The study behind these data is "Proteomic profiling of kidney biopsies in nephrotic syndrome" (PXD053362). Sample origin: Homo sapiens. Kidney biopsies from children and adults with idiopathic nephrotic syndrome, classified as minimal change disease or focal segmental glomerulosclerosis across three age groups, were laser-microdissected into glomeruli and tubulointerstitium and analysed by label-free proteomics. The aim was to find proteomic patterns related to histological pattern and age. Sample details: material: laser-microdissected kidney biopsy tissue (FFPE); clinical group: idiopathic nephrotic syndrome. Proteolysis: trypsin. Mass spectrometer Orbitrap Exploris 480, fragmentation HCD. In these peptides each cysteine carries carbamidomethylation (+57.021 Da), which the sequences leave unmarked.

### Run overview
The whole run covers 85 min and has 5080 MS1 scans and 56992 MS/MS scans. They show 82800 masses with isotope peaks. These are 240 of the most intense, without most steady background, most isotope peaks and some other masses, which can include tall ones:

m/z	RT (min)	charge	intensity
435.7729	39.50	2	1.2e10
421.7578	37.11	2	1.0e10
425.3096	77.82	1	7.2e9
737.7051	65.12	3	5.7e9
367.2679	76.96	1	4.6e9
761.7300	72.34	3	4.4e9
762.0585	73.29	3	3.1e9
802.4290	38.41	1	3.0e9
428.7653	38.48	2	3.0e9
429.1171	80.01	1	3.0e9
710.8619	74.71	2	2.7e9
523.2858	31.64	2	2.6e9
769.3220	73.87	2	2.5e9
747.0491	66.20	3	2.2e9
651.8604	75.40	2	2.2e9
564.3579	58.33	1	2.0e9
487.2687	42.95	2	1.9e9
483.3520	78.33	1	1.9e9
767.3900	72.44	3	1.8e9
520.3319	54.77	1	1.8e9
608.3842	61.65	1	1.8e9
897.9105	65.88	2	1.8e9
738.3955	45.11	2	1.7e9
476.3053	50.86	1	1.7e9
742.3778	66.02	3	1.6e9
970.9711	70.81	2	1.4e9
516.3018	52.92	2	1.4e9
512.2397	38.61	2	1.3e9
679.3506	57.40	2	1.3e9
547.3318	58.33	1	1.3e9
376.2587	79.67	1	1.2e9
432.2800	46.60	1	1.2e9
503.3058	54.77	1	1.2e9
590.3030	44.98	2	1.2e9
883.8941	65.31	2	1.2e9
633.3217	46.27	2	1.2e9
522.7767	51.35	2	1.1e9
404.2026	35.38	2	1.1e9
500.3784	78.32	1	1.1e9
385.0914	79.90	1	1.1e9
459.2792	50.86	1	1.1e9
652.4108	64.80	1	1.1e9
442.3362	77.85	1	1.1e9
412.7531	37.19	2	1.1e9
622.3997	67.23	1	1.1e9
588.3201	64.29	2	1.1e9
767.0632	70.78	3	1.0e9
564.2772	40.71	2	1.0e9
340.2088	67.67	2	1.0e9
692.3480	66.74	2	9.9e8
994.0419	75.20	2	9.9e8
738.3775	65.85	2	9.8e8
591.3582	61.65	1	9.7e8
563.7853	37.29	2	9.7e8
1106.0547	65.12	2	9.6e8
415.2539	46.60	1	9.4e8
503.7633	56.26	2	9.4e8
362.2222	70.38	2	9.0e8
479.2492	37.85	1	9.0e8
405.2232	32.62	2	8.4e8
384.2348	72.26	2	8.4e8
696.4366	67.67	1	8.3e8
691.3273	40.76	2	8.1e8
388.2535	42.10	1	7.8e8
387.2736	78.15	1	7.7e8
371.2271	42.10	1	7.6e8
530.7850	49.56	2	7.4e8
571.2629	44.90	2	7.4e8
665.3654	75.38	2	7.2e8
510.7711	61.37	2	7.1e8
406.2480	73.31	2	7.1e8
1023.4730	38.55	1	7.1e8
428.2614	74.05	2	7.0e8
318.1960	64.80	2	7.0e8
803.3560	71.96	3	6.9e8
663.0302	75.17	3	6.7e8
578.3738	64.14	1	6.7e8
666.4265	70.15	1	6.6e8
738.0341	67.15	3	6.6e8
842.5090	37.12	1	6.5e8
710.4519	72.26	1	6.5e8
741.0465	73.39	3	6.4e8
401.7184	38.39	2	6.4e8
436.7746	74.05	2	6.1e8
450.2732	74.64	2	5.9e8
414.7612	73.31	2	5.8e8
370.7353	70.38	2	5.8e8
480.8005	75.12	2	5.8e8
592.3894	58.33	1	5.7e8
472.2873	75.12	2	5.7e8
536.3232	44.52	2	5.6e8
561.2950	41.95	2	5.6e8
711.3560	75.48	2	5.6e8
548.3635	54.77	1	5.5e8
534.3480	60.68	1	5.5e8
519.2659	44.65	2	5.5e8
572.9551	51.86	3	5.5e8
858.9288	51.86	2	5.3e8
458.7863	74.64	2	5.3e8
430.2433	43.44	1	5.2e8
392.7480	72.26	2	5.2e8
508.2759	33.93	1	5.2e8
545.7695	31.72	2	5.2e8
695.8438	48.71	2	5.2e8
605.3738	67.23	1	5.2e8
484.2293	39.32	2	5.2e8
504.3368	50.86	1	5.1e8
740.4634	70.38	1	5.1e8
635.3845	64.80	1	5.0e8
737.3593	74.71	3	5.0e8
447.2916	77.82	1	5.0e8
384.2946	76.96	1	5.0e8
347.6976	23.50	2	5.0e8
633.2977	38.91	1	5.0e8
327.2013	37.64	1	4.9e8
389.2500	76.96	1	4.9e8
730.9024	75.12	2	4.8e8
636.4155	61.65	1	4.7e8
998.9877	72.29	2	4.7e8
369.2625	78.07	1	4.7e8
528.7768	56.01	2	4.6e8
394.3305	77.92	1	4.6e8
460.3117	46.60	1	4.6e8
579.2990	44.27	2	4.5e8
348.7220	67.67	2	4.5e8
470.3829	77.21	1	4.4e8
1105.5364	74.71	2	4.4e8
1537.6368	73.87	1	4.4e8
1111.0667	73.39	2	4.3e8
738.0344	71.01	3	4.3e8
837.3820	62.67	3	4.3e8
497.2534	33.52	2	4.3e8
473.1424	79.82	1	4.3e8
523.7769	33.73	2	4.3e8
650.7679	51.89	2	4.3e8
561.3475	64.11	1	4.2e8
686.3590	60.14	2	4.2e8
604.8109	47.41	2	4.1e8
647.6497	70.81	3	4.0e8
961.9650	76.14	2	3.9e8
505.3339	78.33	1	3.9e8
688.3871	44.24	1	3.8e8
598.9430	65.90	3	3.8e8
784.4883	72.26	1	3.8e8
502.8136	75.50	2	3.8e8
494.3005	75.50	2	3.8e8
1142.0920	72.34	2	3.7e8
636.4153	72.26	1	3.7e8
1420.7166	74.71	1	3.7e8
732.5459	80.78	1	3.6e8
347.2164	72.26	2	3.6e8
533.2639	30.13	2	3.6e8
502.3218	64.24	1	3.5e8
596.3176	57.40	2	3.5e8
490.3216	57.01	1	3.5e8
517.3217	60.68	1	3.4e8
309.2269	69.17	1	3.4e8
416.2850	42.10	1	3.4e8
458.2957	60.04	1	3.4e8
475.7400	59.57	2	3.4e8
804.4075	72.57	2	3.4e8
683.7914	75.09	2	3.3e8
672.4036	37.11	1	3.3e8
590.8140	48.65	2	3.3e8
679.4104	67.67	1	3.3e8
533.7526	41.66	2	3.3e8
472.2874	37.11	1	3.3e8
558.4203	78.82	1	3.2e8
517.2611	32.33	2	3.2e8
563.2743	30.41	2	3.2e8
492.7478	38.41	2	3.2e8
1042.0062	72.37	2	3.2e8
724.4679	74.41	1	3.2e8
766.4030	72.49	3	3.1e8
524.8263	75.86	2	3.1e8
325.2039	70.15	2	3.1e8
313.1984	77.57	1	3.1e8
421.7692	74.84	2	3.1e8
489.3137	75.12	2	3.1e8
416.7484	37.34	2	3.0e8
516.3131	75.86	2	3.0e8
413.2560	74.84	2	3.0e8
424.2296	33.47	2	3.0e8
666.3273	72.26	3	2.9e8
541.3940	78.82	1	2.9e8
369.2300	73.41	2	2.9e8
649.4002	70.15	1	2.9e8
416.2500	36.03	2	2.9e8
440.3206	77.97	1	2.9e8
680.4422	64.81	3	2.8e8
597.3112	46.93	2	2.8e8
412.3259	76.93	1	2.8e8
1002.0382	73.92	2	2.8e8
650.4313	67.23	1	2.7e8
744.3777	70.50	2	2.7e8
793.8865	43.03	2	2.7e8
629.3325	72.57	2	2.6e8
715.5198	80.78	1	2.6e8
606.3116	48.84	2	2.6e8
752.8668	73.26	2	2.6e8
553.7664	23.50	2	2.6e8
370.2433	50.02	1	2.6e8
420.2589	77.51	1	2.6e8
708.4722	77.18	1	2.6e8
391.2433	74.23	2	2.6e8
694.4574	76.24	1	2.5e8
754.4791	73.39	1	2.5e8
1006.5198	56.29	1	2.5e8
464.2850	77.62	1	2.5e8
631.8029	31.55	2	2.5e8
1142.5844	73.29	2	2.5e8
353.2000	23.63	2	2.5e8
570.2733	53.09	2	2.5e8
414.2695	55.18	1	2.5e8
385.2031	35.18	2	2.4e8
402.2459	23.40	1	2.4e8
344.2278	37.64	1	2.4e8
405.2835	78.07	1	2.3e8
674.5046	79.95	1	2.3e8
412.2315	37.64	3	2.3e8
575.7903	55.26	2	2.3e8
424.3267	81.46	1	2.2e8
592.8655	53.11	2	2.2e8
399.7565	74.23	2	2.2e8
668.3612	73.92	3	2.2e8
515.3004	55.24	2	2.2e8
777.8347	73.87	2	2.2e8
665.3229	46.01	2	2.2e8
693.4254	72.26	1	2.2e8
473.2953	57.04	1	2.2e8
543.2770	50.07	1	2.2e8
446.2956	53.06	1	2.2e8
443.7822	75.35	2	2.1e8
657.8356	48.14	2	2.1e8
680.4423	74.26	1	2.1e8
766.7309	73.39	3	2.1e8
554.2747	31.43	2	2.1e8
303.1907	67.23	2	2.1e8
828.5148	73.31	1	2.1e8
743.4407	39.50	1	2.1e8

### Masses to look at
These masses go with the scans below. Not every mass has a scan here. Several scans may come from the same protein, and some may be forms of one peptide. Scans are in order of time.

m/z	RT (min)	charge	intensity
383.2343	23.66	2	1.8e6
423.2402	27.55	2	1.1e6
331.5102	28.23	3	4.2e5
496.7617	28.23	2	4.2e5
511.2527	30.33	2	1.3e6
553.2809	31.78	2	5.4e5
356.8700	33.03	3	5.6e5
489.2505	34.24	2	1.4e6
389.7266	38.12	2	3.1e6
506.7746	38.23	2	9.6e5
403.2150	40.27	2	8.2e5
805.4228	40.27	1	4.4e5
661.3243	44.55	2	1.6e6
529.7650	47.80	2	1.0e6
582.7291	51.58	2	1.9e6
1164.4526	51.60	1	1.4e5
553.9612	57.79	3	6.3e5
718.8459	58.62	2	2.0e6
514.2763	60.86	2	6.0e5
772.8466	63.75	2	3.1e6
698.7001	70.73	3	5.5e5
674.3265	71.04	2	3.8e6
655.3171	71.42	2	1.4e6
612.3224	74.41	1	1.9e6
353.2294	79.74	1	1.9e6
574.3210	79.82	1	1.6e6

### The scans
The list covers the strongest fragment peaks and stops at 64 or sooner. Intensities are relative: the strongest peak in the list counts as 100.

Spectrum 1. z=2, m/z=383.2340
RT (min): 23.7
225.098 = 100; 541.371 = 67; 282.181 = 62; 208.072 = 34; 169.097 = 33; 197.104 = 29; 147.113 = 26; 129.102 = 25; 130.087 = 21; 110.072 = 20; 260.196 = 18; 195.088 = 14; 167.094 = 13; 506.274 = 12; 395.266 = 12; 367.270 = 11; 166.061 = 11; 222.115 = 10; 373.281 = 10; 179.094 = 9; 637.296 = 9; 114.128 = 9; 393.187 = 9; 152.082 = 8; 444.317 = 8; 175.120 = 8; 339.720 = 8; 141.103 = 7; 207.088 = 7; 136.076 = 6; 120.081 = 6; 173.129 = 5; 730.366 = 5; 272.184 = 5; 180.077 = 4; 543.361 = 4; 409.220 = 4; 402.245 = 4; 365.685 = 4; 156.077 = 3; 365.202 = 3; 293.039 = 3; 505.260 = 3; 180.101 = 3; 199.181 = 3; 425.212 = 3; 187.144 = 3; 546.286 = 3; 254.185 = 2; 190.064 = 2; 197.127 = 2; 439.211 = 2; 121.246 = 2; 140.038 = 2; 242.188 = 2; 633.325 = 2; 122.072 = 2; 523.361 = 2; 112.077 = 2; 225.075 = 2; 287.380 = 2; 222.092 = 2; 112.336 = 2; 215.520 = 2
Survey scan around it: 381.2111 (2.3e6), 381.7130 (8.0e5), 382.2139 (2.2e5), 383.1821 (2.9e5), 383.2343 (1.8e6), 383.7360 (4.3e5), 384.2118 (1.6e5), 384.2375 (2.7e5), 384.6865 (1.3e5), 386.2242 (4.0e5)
Top candidate: SHPALLK (high)
From: 4-aminobutyrate aminotransferase, mitochondrial (ABAT, P80404)
Assigned peaks:
m/z 147.113: y1
m/z 260.196: y2
m/z 373.281: y3
m/z 444.317: y4
m/z 541.371: y5
m/z 339.720: y6^2+
m/z 225.098: b2
m/z 393.187: b4
m/z 506.274: b5
m/z 129.102: y1-H2O
m/z 130.087: y1-NH3
m/z 242.188: y2-H2O
m/z 207.088: b2-H2O
m/z 197.104: a2
m/z 141.103: PA-CO internal
m/z 169.097: PA internal
m/z 282.181: PAL internal
m/z 395.266: PALL internal
m/z 110.072: imm. H

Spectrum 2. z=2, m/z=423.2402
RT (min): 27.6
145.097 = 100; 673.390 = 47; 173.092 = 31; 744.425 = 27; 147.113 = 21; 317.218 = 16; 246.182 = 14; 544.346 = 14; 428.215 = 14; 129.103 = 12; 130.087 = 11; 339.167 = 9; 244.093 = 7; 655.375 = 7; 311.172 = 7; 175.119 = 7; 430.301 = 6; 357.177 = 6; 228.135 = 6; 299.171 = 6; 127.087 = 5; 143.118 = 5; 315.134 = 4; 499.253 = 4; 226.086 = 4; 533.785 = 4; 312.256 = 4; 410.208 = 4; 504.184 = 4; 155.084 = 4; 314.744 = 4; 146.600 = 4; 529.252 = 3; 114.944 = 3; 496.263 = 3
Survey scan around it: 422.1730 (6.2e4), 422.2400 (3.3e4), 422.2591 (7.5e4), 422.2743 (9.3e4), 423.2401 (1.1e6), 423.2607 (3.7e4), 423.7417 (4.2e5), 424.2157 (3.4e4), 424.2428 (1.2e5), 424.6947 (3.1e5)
Top candidate: TAENLAVK (high)
From: 3-ketoacyl-CoA thiolase, mitochondrial (ACAA2, P42765)
Assigned peaks:
m/z 147.113: y1
m/z 246.182: y2
m/z 317.218: y3
m/z 430.301: y4
m/z 544.346: y5
m/z 673.390: y6
m/z 744.425: y7
m/z 173.092: b2
m/z 129.103: y1-H2O
m/z 130.087: y1-NH3
m/z 655.375: y6-H2O
m/z 155.084: b2-H2O
m/z 145.097: a2
m/z 228.135: NL internal
m/z 244.093: EN internal
m/z 299.171: NLA internal
m/z 339.167: ENL-H2O internal
m/z 357.177: ENL internal
m/z 428.215: AENL internal

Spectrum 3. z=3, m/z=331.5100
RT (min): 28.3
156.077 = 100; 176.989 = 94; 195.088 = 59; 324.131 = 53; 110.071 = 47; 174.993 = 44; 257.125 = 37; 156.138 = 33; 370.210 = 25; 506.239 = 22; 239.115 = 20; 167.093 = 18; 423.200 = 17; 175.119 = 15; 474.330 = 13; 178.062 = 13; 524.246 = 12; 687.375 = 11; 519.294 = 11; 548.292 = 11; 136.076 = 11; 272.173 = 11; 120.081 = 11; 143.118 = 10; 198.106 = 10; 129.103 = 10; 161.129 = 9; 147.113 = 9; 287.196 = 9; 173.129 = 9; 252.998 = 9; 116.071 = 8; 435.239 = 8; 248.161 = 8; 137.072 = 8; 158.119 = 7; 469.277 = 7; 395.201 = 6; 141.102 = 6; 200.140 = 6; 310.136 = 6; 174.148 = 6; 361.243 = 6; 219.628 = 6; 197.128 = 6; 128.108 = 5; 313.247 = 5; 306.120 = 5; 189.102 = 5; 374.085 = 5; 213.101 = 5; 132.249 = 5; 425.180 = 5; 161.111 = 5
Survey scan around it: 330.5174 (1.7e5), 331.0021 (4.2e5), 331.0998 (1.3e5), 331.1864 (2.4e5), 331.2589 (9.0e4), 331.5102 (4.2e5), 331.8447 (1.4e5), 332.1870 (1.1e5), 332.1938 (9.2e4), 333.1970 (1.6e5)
Top candidate: GHEVTVLTH (high)
From: UDP-glucuronosyltransferase 2A3 (UGT2A3, Q6UWM9)
Assigned peaks:
m/z 156.077: y1
m/z 257.125: y2
m/z 370.210: y3
m/z 469.277: y4
m/z 195.088: b2
m/z 324.131: b3
m/z 423.200: b4
m/z 524.246: b5
m/z 239.115: y2-H2O
m/z 306.120: b3-H2O
m/z 506.239: b5-H2O
m/z 167.093: a2
m/z 395.201: a4
m/z 110.071: imm. H

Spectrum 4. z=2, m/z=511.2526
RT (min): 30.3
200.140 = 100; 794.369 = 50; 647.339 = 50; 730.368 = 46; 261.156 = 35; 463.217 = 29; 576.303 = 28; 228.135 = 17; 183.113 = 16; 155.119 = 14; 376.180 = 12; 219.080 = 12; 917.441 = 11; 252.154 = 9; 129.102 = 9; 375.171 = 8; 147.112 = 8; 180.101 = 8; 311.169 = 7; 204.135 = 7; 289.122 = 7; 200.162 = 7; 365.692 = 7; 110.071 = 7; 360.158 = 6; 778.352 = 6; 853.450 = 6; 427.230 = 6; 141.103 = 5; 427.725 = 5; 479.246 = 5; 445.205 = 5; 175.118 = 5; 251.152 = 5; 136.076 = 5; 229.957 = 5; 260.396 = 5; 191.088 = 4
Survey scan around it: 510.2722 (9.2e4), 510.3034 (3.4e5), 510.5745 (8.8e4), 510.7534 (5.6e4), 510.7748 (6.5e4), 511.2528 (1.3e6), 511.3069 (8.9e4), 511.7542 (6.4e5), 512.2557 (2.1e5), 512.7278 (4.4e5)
Top candidate: NIM[Oxidation]ALSDGGK (high)
From: Calbindin (CALB1, P05937)
Assigned peaks:
m/z 147.112: y1
m/z 204.135: y2
m/z 261.156: y3
m/z 376.180: y4
m/z 463.217: y5
m/z 576.303: y6
m/z 647.339: y7
m/z 794.369: y8
m/z 228.135: b2
m/z 375.171: b3
m/z 129.102: y1-H2O
m/z 445.205: y5-H2O
m/z 200.140: a2
m/z 191.088: M[Oxidation]A-CO internal
m/z 219.080: M[Oxidation]A internal

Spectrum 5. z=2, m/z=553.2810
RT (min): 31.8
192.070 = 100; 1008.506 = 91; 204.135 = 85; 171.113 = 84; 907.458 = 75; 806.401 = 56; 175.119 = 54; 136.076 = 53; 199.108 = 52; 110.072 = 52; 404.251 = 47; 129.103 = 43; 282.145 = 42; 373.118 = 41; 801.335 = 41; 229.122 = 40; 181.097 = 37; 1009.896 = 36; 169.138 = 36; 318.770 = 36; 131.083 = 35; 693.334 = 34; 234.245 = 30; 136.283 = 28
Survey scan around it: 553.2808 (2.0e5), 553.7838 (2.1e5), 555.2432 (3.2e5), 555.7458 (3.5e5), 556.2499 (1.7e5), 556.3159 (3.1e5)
Top candidate: PTTLCETVGK (high)
From: UDP-glucuronosyltransferase 2A3 (UGT2A3, Q6UWM9)
Assigned peaks:
m/z 204.135: y2
m/z 404.251: y4
m/z 907.458: y8
m/z 1008.506: y9
m/z 199.108: b2
m/z 129.103: y1-H2O
m/z 181.097: b2-H2O
m/z 282.145: b3-H2O
m/z 171.113: a2

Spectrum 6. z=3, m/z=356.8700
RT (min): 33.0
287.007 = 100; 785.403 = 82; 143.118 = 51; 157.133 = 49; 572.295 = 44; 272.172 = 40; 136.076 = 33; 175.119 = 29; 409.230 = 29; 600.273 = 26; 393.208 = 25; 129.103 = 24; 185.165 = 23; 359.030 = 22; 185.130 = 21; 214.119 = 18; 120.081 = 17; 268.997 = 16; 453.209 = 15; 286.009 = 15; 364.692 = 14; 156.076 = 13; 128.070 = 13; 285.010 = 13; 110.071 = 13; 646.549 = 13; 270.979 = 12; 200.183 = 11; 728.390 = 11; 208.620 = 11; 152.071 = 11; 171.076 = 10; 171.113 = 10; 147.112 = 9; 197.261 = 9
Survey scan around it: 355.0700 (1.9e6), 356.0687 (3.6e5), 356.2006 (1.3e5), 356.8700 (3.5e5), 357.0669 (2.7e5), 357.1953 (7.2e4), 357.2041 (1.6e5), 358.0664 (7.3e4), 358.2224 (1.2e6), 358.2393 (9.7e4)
Top candidate: LAVGGVYHPR (high)
From: Glutathione S-transferase 3, mitochondrial (MGST3, O14880)
Assigned peaks:
m/z 175.119: y1
m/z 272.172: y2
m/z 409.230: y3
m/z 572.295: y4
m/z 728.390: y6
m/z 364.692: y6^2+
m/z 785.403: y7
m/z 393.208: y7^2+
m/z 185.130: b2
m/z 157.133: a2
m/z 143.118: AV-CO internal
m/z 171.113: AV internal
m/z 214.119: VGG internal
m/z 110.071: imm. H
m/z 136.076: imm. Y

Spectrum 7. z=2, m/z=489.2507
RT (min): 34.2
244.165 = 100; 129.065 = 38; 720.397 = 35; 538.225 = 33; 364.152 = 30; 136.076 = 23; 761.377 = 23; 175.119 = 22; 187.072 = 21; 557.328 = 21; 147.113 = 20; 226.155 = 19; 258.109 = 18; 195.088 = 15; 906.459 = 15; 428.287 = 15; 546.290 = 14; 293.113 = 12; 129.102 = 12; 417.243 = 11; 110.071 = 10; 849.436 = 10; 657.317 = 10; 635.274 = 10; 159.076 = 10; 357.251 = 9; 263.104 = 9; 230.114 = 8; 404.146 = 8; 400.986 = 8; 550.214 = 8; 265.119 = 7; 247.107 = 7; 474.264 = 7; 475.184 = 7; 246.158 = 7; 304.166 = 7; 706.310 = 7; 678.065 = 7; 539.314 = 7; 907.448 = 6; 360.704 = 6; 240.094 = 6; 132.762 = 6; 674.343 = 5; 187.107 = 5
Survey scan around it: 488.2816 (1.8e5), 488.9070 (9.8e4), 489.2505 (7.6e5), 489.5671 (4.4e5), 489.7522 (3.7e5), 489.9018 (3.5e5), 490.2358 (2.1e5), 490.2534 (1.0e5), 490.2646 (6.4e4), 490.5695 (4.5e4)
Top candidate: AGEYEALPK (high)
From: Formimidoyltransferase-cyclodeaminase (FTCD, O95954)
Assigned peaks:
m/z 147.113: y1
m/z 244.165: y2
m/z 357.251: y3
m/z 428.287: y4
m/z 557.328: y5
m/z 720.397: y6
m/z 360.704: y6^2+
m/z 849.436: y7
m/z 906.459: y8
m/z 129.065: b2
m/z 258.109: b3
m/z 550.214: b5
m/z 129.102: y1-H2O
m/z 226.155: y2-H2O
m/z 539.314: y5-H2O
m/z 240.094: b3-H2O
m/z 230.114: a3
m/z 159.076: GE-CO internal
m/z 187.072: GE internal
m/z 265.119: EY-CO internal
m/z 293.113: EY internal
m/z 364.152: YEA internal
m/z 136.076: imm. Y

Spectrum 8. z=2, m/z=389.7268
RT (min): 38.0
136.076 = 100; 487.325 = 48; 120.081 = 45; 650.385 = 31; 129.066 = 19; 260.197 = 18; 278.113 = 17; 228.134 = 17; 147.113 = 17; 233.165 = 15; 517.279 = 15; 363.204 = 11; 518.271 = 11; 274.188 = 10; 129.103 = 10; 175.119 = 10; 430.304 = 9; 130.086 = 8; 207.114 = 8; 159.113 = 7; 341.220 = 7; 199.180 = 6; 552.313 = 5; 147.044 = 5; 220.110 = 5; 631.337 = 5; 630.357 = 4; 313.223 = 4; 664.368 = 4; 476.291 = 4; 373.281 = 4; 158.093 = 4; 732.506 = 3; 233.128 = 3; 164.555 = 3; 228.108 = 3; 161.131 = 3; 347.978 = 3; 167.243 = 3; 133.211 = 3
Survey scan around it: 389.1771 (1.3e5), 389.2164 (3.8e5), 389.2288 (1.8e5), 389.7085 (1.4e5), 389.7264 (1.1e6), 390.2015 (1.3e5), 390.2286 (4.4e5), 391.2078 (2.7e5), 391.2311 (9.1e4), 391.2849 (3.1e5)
Top candidate: GAYGGLLK (high)
From: 3-ketoacyl-CoA thiolase, mitochondrial (ACAA2, P42765)
Assigned peaks:
m/z 147.113: y1
m/z 260.197: y2
m/z 373.281: y3
m/z 430.304: y4
m/z 487.325: y5
m/z 650.385: y6
m/z 129.066: b2
m/z 129.103: y1-H2O
m/z 130.086: y1-NH3
m/z 228.134: GGL internal
m/z 278.113: YGG internal
m/z 341.220: GGLL internal
m/z 136.076: imm. Y

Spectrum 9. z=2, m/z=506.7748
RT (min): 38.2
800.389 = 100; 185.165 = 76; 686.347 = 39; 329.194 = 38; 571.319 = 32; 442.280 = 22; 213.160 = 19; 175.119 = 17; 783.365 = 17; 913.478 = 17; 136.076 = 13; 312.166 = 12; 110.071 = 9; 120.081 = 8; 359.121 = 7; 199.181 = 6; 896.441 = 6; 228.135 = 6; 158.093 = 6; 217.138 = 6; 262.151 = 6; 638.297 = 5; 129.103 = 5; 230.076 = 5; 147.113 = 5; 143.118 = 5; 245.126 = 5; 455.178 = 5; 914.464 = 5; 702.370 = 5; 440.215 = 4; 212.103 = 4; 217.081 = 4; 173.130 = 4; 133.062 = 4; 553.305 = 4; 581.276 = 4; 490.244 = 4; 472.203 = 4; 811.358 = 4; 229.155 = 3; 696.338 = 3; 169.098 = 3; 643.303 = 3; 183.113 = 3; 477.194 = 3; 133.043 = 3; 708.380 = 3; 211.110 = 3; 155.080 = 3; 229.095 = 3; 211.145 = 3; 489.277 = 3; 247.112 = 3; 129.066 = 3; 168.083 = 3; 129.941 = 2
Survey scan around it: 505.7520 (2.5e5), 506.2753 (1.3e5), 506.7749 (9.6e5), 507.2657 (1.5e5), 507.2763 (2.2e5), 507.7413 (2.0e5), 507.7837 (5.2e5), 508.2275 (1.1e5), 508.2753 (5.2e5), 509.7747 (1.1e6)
Top candidate: VLNDELPGR (high)
From: Flavin-containing monooxygenase 1 (FMO1, Q01740)
Assigned peaks:
m/z 175.119: y1
m/z 329.194: y3
m/z 442.280: y4
m/z 571.319: y5
m/z 686.347: y6
m/z 800.389: y7
m/z 913.478: y8
m/z 213.160: b2
m/z 158.093: y1-NH3
m/z 312.166: y3-NH3
m/z 553.305: y5-H2O
m/z 783.365: y7-NH3
m/z 896.441: y8-NH3
m/z 185.165: a2
m/z 211.145: LP internal
m/z 228.135: LN internal
m/z 230.076: ND internal
m/z 359.121: NDE internal
m/z 472.203: LNDE internal

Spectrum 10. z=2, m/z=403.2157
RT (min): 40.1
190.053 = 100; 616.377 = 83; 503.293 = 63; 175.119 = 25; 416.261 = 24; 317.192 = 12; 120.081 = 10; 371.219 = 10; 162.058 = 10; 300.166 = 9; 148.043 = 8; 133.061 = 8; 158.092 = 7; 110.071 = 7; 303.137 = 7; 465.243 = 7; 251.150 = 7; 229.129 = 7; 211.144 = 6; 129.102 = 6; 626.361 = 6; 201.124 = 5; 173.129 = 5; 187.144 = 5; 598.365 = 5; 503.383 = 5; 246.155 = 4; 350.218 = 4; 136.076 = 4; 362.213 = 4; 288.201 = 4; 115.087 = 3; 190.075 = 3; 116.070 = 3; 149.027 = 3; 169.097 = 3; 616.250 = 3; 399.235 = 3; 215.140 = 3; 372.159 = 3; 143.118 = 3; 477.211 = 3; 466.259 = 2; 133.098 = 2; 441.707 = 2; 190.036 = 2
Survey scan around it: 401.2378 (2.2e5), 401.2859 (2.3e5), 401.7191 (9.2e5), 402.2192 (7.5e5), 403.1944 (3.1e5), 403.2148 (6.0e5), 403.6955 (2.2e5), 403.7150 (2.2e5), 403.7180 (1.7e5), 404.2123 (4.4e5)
Top candidate: [Acetyl]-M[Oxidation]LSAVAR (fairly high) / [Acetyl]-M[Oxidation]LSVAAR (very low)
Two adjacent residues could be the other way round.
From: Dehydrogenase/reductase SDR family member 2, mitochondrial (DHRS2, Q13268)
Assigned peaks for the first candidate:
m/z 175.119: y1
m/z 246.155: y2
m/z 416.261: y4
m/z 503.293: y5
m/z 616.377: y6
m/z 190.053: b1
m/z 303.137: b2
m/z 158.092: y1-NH3
m/z 229.129: y2-NH3
m/z 399.235: y4-NH3
m/z 598.365: y6-H2O
m/z 372.159: b3-H2O
m/z 162.058: a1
m/z 173.129: LS-CO internal
m/z 201.124: LS internal

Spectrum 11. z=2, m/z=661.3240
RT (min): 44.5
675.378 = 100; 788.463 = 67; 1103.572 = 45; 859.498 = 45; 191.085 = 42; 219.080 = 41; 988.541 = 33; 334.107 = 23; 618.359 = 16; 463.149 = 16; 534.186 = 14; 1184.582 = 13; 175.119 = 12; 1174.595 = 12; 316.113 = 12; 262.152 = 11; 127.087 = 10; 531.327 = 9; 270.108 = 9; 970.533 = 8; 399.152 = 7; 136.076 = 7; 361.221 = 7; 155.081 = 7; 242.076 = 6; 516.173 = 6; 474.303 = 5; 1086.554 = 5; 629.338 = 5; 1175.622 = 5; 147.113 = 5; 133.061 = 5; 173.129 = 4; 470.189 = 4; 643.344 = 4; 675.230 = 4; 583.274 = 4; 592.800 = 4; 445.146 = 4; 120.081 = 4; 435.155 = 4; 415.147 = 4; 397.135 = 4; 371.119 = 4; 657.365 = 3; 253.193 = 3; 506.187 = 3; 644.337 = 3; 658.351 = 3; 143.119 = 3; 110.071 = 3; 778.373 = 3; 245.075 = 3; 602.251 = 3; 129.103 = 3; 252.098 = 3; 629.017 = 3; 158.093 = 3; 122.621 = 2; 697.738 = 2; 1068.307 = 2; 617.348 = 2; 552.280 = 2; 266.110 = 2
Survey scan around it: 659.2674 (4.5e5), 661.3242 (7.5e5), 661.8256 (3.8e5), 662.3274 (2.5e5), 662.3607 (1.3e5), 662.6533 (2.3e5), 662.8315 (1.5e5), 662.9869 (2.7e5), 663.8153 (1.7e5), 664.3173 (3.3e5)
Top candidate: M[Oxidation]ADEALGSGLVSR (high)
From: Delta(3,5)-Delta(2,4)-dienoyl-CoA isomerase, mitochondrial (ECH1, Q13011)
Assigned peaks:
m/z 175.119: y1
m/z 262.152: y2
m/z 361.221: y3
m/z 474.303: y4
m/z 531.327: y5
m/z 618.359: y6
m/z 675.378: y7
m/z 788.463: y8
m/z 859.498: y9
m/z 988.541: y10
m/z 1103.572: y11
m/z 1174.595: y12
m/z 219.080: b2
m/z 334.107: b3
m/z 463.149: b4
m/z 534.186: b5
m/z 158.093: y1-NH3
m/z 657.365: y7-H2O
m/z 658.351: y7-NH3
m/z 970.533: y10-H2O
m/z 1086.554: y11-NH3
m/z 155.081: b2-CH4SO
m/z 270.108: b3-CH4SO
m/z 399.152: b4-CH4SO
m/z 470.189: b5-CH4SO
m/z 516.173: b5-H2O
m/z 583.274: b6-CH4SO
m/z 191.085: a2
m/z 435.155: a4
m/z 245.075: DE internal
m/z 316.113: ADE internal

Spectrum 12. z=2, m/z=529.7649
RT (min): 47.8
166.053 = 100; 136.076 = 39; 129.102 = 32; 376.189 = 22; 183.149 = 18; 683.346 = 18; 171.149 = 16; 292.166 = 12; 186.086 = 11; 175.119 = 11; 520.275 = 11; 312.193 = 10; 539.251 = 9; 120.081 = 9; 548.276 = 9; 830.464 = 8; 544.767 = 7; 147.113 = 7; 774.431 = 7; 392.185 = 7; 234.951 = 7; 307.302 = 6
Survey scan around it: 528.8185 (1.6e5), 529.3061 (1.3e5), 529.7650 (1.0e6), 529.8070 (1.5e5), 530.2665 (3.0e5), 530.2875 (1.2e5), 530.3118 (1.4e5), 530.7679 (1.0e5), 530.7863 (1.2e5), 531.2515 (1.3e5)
Top candidate: YKVEYPIM[Oxidation] (high)
From: Glutathione S-transferase 3, mitochondrial (MGST3, O14880)
Assigned peaks:
m/z 166.053: y1
m/z 376.189: y3
m/z 539.251: y4
m/z 292.166: b2
m/z 520.275: b4
m/z 683.346: b5
m/z 312.193: y3-CH4SO
m/z 136.076: imm. Y

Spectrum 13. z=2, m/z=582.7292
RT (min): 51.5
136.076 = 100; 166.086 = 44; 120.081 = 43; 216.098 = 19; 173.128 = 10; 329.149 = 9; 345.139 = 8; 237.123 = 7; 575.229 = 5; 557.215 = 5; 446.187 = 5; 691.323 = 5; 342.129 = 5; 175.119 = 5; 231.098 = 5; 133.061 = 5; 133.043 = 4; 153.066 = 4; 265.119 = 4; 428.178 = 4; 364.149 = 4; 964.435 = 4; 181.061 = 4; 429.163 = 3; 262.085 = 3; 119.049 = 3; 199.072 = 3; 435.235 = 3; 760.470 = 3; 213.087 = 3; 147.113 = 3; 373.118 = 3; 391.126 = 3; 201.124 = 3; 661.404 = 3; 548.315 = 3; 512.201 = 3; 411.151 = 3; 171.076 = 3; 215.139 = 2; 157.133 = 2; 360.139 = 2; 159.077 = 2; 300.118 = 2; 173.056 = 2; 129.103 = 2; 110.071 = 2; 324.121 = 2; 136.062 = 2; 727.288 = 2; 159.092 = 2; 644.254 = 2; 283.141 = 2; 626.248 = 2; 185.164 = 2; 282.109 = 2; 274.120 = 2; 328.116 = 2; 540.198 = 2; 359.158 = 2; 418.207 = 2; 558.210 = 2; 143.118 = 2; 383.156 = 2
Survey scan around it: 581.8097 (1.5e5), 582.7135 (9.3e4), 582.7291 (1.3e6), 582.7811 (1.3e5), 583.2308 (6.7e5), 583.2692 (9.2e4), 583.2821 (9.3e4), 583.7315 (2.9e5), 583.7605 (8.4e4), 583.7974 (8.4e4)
Top candidate: SQETECTYF (high)
From: Malate dehydrogenase, mitochondrial (MDH2, P40926)
Assigned peaks:
m/z 166.086: y1
m/z 329.149: y2
m/z 216.098: b2
m/z 345.139: b3
m/z 446.187: b4
m/z 575.229: b5
m/z 199.072: b2-NH3
m/z 328.116: b3-NH3
m/z 428.178: b4-H2O
m/z 429.163: b4-NH3
m/z 557.215: b5-H2O
m/z 213.087: ET-H2O internal
m/z 231.098: ET internal
m/z 237.123: TY-CO internal
m/z 262.085: CT internal
m/z 265.119: TY internal
m/z 342.129: ETE-H2O internal
m/z 359.158: QET internal
m/z 360.139: ETE internal
m/z 373.118: TEC-H2O internal
m/z 391.126: TEC internal
m/z 120.081: imm. F
m/z 133.043: imm. C(cam)
m/z 136.076: imm. Y

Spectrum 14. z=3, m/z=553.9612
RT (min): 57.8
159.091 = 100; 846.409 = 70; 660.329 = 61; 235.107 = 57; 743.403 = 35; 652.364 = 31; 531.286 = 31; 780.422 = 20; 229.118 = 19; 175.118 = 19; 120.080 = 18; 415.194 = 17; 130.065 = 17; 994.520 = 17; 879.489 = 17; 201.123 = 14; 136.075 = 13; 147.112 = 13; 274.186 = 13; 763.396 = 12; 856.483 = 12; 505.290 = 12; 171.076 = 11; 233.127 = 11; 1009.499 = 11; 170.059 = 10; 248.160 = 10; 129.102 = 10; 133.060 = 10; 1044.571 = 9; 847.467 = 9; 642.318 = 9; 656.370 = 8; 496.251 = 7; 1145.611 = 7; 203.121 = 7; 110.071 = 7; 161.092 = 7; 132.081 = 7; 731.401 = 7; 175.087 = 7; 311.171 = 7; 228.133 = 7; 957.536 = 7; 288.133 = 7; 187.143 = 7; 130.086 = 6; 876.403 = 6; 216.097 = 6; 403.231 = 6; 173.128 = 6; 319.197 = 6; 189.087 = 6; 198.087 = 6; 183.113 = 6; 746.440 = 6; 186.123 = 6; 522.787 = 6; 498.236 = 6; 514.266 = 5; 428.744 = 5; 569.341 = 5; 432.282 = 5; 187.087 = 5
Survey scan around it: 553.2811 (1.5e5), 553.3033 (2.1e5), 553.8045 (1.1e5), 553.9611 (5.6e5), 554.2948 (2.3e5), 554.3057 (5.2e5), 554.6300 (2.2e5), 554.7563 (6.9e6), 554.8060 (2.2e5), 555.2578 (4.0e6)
Top candidate: QSIWTSTISSHLATK (high)
From: Dihydropteridine reductase (QDPR, P09417)
Assigned peaks:
m/z 147.112: y1
m/z 248.160: y2
m/z 319.197: y3
m/z 432.282: y4
m/z 569.341: y5
m/z 656.370: y6
m/z 743.403: y7
m/z 856.483: y8
m/z 428.744: y8^2+
m/z 957.536: y9
m/z 1044.571: y10
m/z 522.787: y10^2+
m/z 1145.611: y11
m/z 216.097: b2
m/z 129.102: y1-H2O
m/z 130.086: y1-NH3
m/z 514.266: y10-NH3^2+
m/z 198.087: b2-H2O
m/z 311.171: b3-H2O
m/z 498.236: b4-NH3
m/z 110.071: imm. H
m/z 159.091: imm. W
Likely interfering peptide: DFWEQEVR, charge 2, m/z 554.76; its peaks: y1 175.118, y2 274.186, y3 403.231, y4 531.286, y5 660.329, y6 846.409

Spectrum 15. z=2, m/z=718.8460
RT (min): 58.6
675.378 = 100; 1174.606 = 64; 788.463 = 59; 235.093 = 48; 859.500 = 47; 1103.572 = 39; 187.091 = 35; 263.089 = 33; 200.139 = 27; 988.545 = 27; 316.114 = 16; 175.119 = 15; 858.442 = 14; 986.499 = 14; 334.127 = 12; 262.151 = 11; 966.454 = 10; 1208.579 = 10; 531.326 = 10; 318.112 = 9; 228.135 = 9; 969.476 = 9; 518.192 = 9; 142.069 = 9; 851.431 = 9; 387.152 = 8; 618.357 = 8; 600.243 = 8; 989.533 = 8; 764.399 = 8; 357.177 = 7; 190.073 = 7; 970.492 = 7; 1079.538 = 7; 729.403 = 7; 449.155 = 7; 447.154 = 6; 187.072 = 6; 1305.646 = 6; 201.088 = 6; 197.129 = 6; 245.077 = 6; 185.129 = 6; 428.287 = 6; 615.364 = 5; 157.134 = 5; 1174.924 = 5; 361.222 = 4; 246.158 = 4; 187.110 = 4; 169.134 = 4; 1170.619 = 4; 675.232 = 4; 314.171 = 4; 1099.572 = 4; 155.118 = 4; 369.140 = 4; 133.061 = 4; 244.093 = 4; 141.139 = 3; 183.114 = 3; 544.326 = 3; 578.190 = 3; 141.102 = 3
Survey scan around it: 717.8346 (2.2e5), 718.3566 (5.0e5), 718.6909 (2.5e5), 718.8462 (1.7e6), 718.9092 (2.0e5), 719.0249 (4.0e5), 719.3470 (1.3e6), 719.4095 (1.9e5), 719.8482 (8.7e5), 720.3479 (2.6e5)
Against scan 11, the neutral mass is about 115.04 Da heavier. Shared peaks include that scan's y5, y6, y7, y8, y9, y10, y11 and y12. Shifted by that mass: that scan's b2 to 334.127 (b3 here), b3 to 449.155 (b4 here), b4 to 578.190 (b5 here).
Top candidate: MMADEALGSGLVSR (high)
From: Delta(3,5)-Delta(2,4)-dienoyl-CoA isomerase, mitochondrial (ECH1, Q13011)
Assigned peaks:
m/z 175.119: y1
m/z 262.151: y2
m/z 361.222: y3
m/z 531.326: y5
m/z 618.357: y6
m/z 675.378: y7
m/z 788.463: y8
m/z 859.500: y9
m/z 988.545: y10
m/z 1103.572: y11
m/z 1174.606: y12
m/z 1305.646: y13
m/z 263.089: b2
m/z 334.127: b3
m/z 449.155: b4
m/z 578.190: b5
m/z 245.077: b2-H2O
m/z 316.114: b3-H2O
m/z 235.093: a2
m/z 157.134: AL-CO internal
m/z 185.129: AL internal
m/z 187.072: AD internal
m/z 187.110: VS internal
m/z 201.088: EA internal
m/z 314.171: EAL internal
m/z 318.112: MAD internal
m/z 387.152: ADEA internal
m/z 447.154: MADE internal

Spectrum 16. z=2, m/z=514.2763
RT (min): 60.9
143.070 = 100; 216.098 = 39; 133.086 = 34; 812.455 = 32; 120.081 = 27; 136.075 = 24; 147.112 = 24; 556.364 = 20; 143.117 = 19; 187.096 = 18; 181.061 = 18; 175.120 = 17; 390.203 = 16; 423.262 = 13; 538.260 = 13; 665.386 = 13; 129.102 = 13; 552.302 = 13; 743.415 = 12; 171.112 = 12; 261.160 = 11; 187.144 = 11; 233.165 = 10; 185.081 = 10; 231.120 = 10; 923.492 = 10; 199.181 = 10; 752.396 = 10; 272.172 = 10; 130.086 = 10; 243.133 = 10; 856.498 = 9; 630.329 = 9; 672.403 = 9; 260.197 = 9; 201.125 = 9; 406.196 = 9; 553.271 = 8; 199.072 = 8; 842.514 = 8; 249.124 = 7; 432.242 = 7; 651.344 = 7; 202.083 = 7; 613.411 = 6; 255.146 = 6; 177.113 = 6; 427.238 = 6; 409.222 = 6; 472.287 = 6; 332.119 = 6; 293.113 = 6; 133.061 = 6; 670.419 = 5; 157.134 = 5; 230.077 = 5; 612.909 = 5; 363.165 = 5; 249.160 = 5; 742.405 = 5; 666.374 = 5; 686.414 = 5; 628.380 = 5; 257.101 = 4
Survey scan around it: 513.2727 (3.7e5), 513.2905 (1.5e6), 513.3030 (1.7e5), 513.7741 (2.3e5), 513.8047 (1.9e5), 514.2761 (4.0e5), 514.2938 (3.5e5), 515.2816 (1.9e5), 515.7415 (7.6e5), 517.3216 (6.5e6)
Top candidate: SQFLEYLK (high)
From: Flavin-containing monooxygenase 1 (FMO1, Q01740)
Assigned peaks:
m/z 147.112: y1
m/z 260.197: y2
m/z 423.262: y3
m/z 552.302: y4
m/z 665.386: y5
m/z 812.455: y6
m/z 216.098: b2
m/z 363.165: b3
m/z 129.102: y1-H2O
m/z 130.086: y1-NH3
m/z 923.492: y7-NH3
m/z 199.072: b2-NH3
m/z 390.203: FLE internal
m/z 406.196: LEY internal
m/z 120.081: imm. F
m/z 136.075: imm. Y

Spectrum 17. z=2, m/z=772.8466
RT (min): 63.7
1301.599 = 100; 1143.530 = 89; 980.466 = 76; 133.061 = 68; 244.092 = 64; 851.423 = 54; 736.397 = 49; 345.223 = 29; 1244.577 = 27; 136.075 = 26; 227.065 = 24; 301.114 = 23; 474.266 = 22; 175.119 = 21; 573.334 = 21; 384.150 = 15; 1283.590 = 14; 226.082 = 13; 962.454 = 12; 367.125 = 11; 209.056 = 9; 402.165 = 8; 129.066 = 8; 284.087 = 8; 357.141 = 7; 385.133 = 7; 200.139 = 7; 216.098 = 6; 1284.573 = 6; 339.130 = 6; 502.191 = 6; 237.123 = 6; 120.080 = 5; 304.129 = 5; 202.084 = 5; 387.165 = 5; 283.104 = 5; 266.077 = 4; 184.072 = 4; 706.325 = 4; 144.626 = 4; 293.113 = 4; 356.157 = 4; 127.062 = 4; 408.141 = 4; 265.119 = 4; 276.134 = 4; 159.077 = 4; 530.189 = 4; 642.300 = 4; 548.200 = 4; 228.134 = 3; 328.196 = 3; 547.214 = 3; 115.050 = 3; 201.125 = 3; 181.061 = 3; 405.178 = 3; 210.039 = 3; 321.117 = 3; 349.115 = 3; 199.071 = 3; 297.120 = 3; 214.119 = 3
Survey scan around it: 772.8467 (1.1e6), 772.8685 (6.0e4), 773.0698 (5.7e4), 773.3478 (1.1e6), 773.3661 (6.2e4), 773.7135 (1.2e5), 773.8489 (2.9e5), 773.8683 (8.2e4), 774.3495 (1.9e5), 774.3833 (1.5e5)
Top candidate: DQGTYEDYVEGLR (high)
From: Myosin light polypeptide 6 (MYL6, P60660)
Assigned peaks:
m/z 175.119: y1
m/z 345.223: y3
m/z 474.266: y4
m/z 573.334: y5
m/z 736.397: y6
m/z 851.423: y7
m/z 980.466: y8
m/z 1143.530: y9
m/z 1244.577: y10
m/z 1301.599: y11
m/z 244.092: b2
m/z 301.114: b3
m/z 402.165: b4
m/z 328.196: y3-NH3
m/z 962.454: y8-H2O
m/z 1283.590: y11-H2O
m/z 1284.573: y11-NH3
m/z 642.300: y11-H2O^2+
m/z 706.325: y12-H2O^2+
m/z 226.082: b2-H2O
m/z 227.065: b2-NH3
m/z 283.104: b3-H2O
m/z 284.087: b3-NH3
m/z 384.150: b4-H2O
m/z 385.133: b4-NH3
m/z 547.214: b5-H2O
m/z 548.200: b5-NH3
m/z 216.098: a2
m/z 159.077: GT internal
m/z 237.123: TY-CO internal
m/z 265.119: TY internal
m/z 293.113: YE internal
m/z 408.141: YED internal
m/z 136.075: imm. Y

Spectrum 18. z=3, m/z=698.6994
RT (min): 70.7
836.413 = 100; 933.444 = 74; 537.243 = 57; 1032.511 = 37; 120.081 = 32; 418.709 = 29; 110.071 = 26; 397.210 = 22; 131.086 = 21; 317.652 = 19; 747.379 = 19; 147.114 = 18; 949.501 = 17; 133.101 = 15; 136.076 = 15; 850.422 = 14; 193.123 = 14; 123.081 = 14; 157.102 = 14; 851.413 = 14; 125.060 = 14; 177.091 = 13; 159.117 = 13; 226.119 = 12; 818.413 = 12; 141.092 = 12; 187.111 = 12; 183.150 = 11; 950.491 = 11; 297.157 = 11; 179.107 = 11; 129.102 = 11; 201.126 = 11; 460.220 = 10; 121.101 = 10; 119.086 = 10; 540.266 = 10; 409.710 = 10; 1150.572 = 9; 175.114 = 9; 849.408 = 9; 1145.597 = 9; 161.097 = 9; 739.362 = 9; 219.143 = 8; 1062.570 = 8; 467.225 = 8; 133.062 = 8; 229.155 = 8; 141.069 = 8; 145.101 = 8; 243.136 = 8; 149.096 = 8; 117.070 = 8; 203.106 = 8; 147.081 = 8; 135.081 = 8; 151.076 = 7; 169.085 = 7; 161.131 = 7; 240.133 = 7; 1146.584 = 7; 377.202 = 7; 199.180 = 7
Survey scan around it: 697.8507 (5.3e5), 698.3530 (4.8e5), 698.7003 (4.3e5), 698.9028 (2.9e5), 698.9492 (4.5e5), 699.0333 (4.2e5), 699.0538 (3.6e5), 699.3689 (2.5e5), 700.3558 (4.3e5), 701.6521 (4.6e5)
Top candidate: HGDVGAPIADVILPGAAYTEK (high)
From: NADH-ubiquinone oxidoreductase 75 kDa subunit, mitochondrial (NDUFS1, P28331)
Assigned peaks:
m/z 147.114: y1
m/z 377.202: y3
m/z 540.266: y4
m/z 739.362: y7
m/z 836.413: y8
m/z 418.709: y8^2+
m/z 949.501: y9
m/z 1062.570: y10
m/z 537.243: b6
m/z 317.652: b7^2+
m/z 747.379: b8
m/z 818.413: b9
m/z 409.710: b9^2+
m/z 933.444: b10
m/z 467.225: b10^2+
m/z 1032.511: b11
m/z 1145.597: b12
m/z 129.102: y1-H2O
m/z 226.119: GAP internal
m/z 297.157: PGAA internal
m/z 397.210: PIAD internal
m/z 460.220: PGAAY internal
m/z 110.071: imm. H
m/z 136.076: imm. Y

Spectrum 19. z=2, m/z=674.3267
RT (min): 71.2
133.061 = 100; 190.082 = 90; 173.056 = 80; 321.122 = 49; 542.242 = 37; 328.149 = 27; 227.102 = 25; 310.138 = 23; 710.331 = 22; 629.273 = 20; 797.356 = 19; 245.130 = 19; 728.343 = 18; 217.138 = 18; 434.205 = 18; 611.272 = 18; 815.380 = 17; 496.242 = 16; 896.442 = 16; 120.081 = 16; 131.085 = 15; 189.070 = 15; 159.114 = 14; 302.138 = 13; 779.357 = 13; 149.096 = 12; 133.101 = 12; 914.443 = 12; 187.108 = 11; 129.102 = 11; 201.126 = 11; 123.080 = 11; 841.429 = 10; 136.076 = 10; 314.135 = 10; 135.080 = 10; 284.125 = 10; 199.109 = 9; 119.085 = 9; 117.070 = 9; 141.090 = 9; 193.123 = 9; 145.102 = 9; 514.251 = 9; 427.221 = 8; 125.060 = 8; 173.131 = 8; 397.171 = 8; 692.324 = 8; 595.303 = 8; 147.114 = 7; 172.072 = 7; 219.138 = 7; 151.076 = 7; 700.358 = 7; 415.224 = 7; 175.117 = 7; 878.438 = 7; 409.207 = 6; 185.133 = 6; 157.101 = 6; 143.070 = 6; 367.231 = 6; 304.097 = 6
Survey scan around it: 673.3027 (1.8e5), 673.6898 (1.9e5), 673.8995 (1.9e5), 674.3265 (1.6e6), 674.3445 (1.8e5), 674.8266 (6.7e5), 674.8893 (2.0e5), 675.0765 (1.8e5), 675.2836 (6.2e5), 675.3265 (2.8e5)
Top candidate: VSPETVDSVIMGN (high)
From: 3-ketoacyl-CoA thiolase, mitochondrial (ACAA2, P42765)
Assigned peaks:
m/z 133.061: y1
m/z 190.082: y2
m/z 321.122: y3
m/z 434.205: y4
m/z 187.108: b2
m/z 514.251: b5
m/z 728.343: b7
m/z 815.380: b8
m/z 914.443: b9
m/z 172.072: y2-H2O
m/z 173.056: y2-NH3
m/z 304.097: y3-NH3
m/z 496.242: b5-H2O
m/z 595.303: b6-H2O
m/z 710.331: b7-H2O
m/z 797.356: b8-H2O
m/z 896.442: b9-H2O
m/z 159.114: a2
m/z 189.070: MG internal
m/z 199.109: PE-CO internal
m/z 217.138: IM-CO internal
m/z 227.102: PE internal
m/z 245.130: IM internal
m/z 310.138: PET-H2O internal
m/z 314.135: SPE internal
m/z 328.149: PET internal
m/z 427.221: PETV internal
m/z 542.242: PETVD internal
m/z 629.273: PETVDS internal

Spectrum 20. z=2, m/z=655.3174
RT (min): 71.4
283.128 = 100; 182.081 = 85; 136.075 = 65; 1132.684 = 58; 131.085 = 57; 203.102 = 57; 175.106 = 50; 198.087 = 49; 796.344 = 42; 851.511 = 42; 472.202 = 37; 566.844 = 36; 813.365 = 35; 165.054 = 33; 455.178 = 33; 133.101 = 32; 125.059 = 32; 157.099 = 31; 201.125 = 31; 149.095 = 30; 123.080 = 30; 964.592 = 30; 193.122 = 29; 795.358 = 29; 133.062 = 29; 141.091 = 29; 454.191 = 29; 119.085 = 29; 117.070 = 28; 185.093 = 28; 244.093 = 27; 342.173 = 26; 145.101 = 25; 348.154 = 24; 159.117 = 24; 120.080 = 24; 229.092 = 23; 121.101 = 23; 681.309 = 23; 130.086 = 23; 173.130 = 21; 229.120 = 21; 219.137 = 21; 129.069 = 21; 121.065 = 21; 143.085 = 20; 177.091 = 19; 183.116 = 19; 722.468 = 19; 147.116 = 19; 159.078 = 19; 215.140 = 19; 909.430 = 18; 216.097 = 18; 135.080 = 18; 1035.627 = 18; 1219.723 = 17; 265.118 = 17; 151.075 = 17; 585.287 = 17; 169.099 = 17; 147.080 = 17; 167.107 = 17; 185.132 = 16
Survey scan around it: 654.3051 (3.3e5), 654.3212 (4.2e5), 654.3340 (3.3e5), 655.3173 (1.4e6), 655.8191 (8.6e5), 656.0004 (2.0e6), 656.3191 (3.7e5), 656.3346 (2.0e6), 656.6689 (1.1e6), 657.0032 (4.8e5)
Top candidate: QDLDINNITTY (high)
From: Calbindin (CALB1, P05937)
Assigned peaks:
m/z 182.081: y1
m/z 283.128: y2
m/z 244.093: b2
m/z 472.202: b4
m/z 585.287: b5
m/z 813.365: b7
m/z 265.118: y2-H2O
m/z 454.191: b4-H2O
m/z 455.178: b4-NH3
m/z 795.358: b7-H2O
m/z 796.344: b7-NH3
m/z 909.430: b8-NH3
m/z 216.097: a2
m/z 342.173: INN internal
m/z 136.075: imm. Y

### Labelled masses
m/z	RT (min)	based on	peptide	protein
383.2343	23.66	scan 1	SHPALLK	ABAT
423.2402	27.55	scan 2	TAENLAVK	ACAA2
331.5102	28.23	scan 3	GHEVTVLTH	UGT2A3
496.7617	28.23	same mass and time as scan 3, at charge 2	GHEVTVLTH	UGT2A3
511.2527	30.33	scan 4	NIM[Oxidation]ALSDGGK	CALB1
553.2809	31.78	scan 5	PTTLCETVGK	UGT2A3
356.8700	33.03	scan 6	LAVGGVYHPR	MGST3
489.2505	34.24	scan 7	AGEYEALPK	FTCD
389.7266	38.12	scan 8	GAYGGLLK	ACAA2
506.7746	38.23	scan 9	VLNDELPGR	FMO1
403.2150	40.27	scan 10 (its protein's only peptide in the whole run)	[Acetyl]-M[Oxidation]LSAVAR	DHRS2 (rests on one peptide)
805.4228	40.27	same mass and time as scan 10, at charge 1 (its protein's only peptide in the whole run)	[Acetyl]-M[Oxidation]LSAVAR	DHRS2 (rests on one peptide)
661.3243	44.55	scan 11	M[Oxidation]ADEALGSGLVSR	ECH1
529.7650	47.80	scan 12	YKVEYPIM[Oxidation]	MGST3
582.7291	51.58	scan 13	SQETECTYF	MDH2
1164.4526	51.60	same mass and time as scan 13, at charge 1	SQETECTYF	MDH2
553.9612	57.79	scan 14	QSIWTSTISSHLATK	QDPR
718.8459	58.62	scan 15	MMADEALGSGLVSR	ECH1
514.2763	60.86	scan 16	SQFLEYLK	FMO1
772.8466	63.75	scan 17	DQGTYEDYVEGLR	MYL6
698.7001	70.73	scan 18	HGDVGAPIADVILPGAAYTEK	NDUFS1
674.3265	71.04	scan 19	VSPETVDSVIMGN	ACAA2
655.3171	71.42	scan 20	QDLDINNITTY	CALB1
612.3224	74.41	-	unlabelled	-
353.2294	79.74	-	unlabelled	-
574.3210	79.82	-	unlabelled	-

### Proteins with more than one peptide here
- Scans 2, 8 and 19: 3 peptides of 3-ketoacyl-CoA thiolase, mitochondrial (ACAA2, P42765). These scans cover residues 18-25, 46-58 and 164-171 of its 397 residues.
- Scans 3 and 5: 2 peptides of UDP-glucuronosyltransferase 2A3 (UGT2A3, Q6UWM9). These scans cover residues 50-58 and 241-250 of its 527 residues.
- Scans 4 and 20: 2 peptides of Calbindin (CALB1, P05937). These scans cover residues 224-234 and 237-246 of its 261 residues.
- Scans 6 and 12: 2 peptides of Glutathione S-transferase 3, mitochondrial (MGST3, O14880). These scans cover residues 36-43 and 75-84 of its 152 residues.
- Scans 9 and 16: 2 peptides of Flavin-containing monooxygenase 1 (FMO1, Q01740). These scans cover residues 85-92 and 283-291 of its 532 residues.
- Scans 11 and 15: 2 peptides of Delta(3,5)-Delta(2,4)-dienoyl-CoA isomerase, mitochondrial (ECH1, Q13011). These scans cover residues 232-245 of its 328 residues.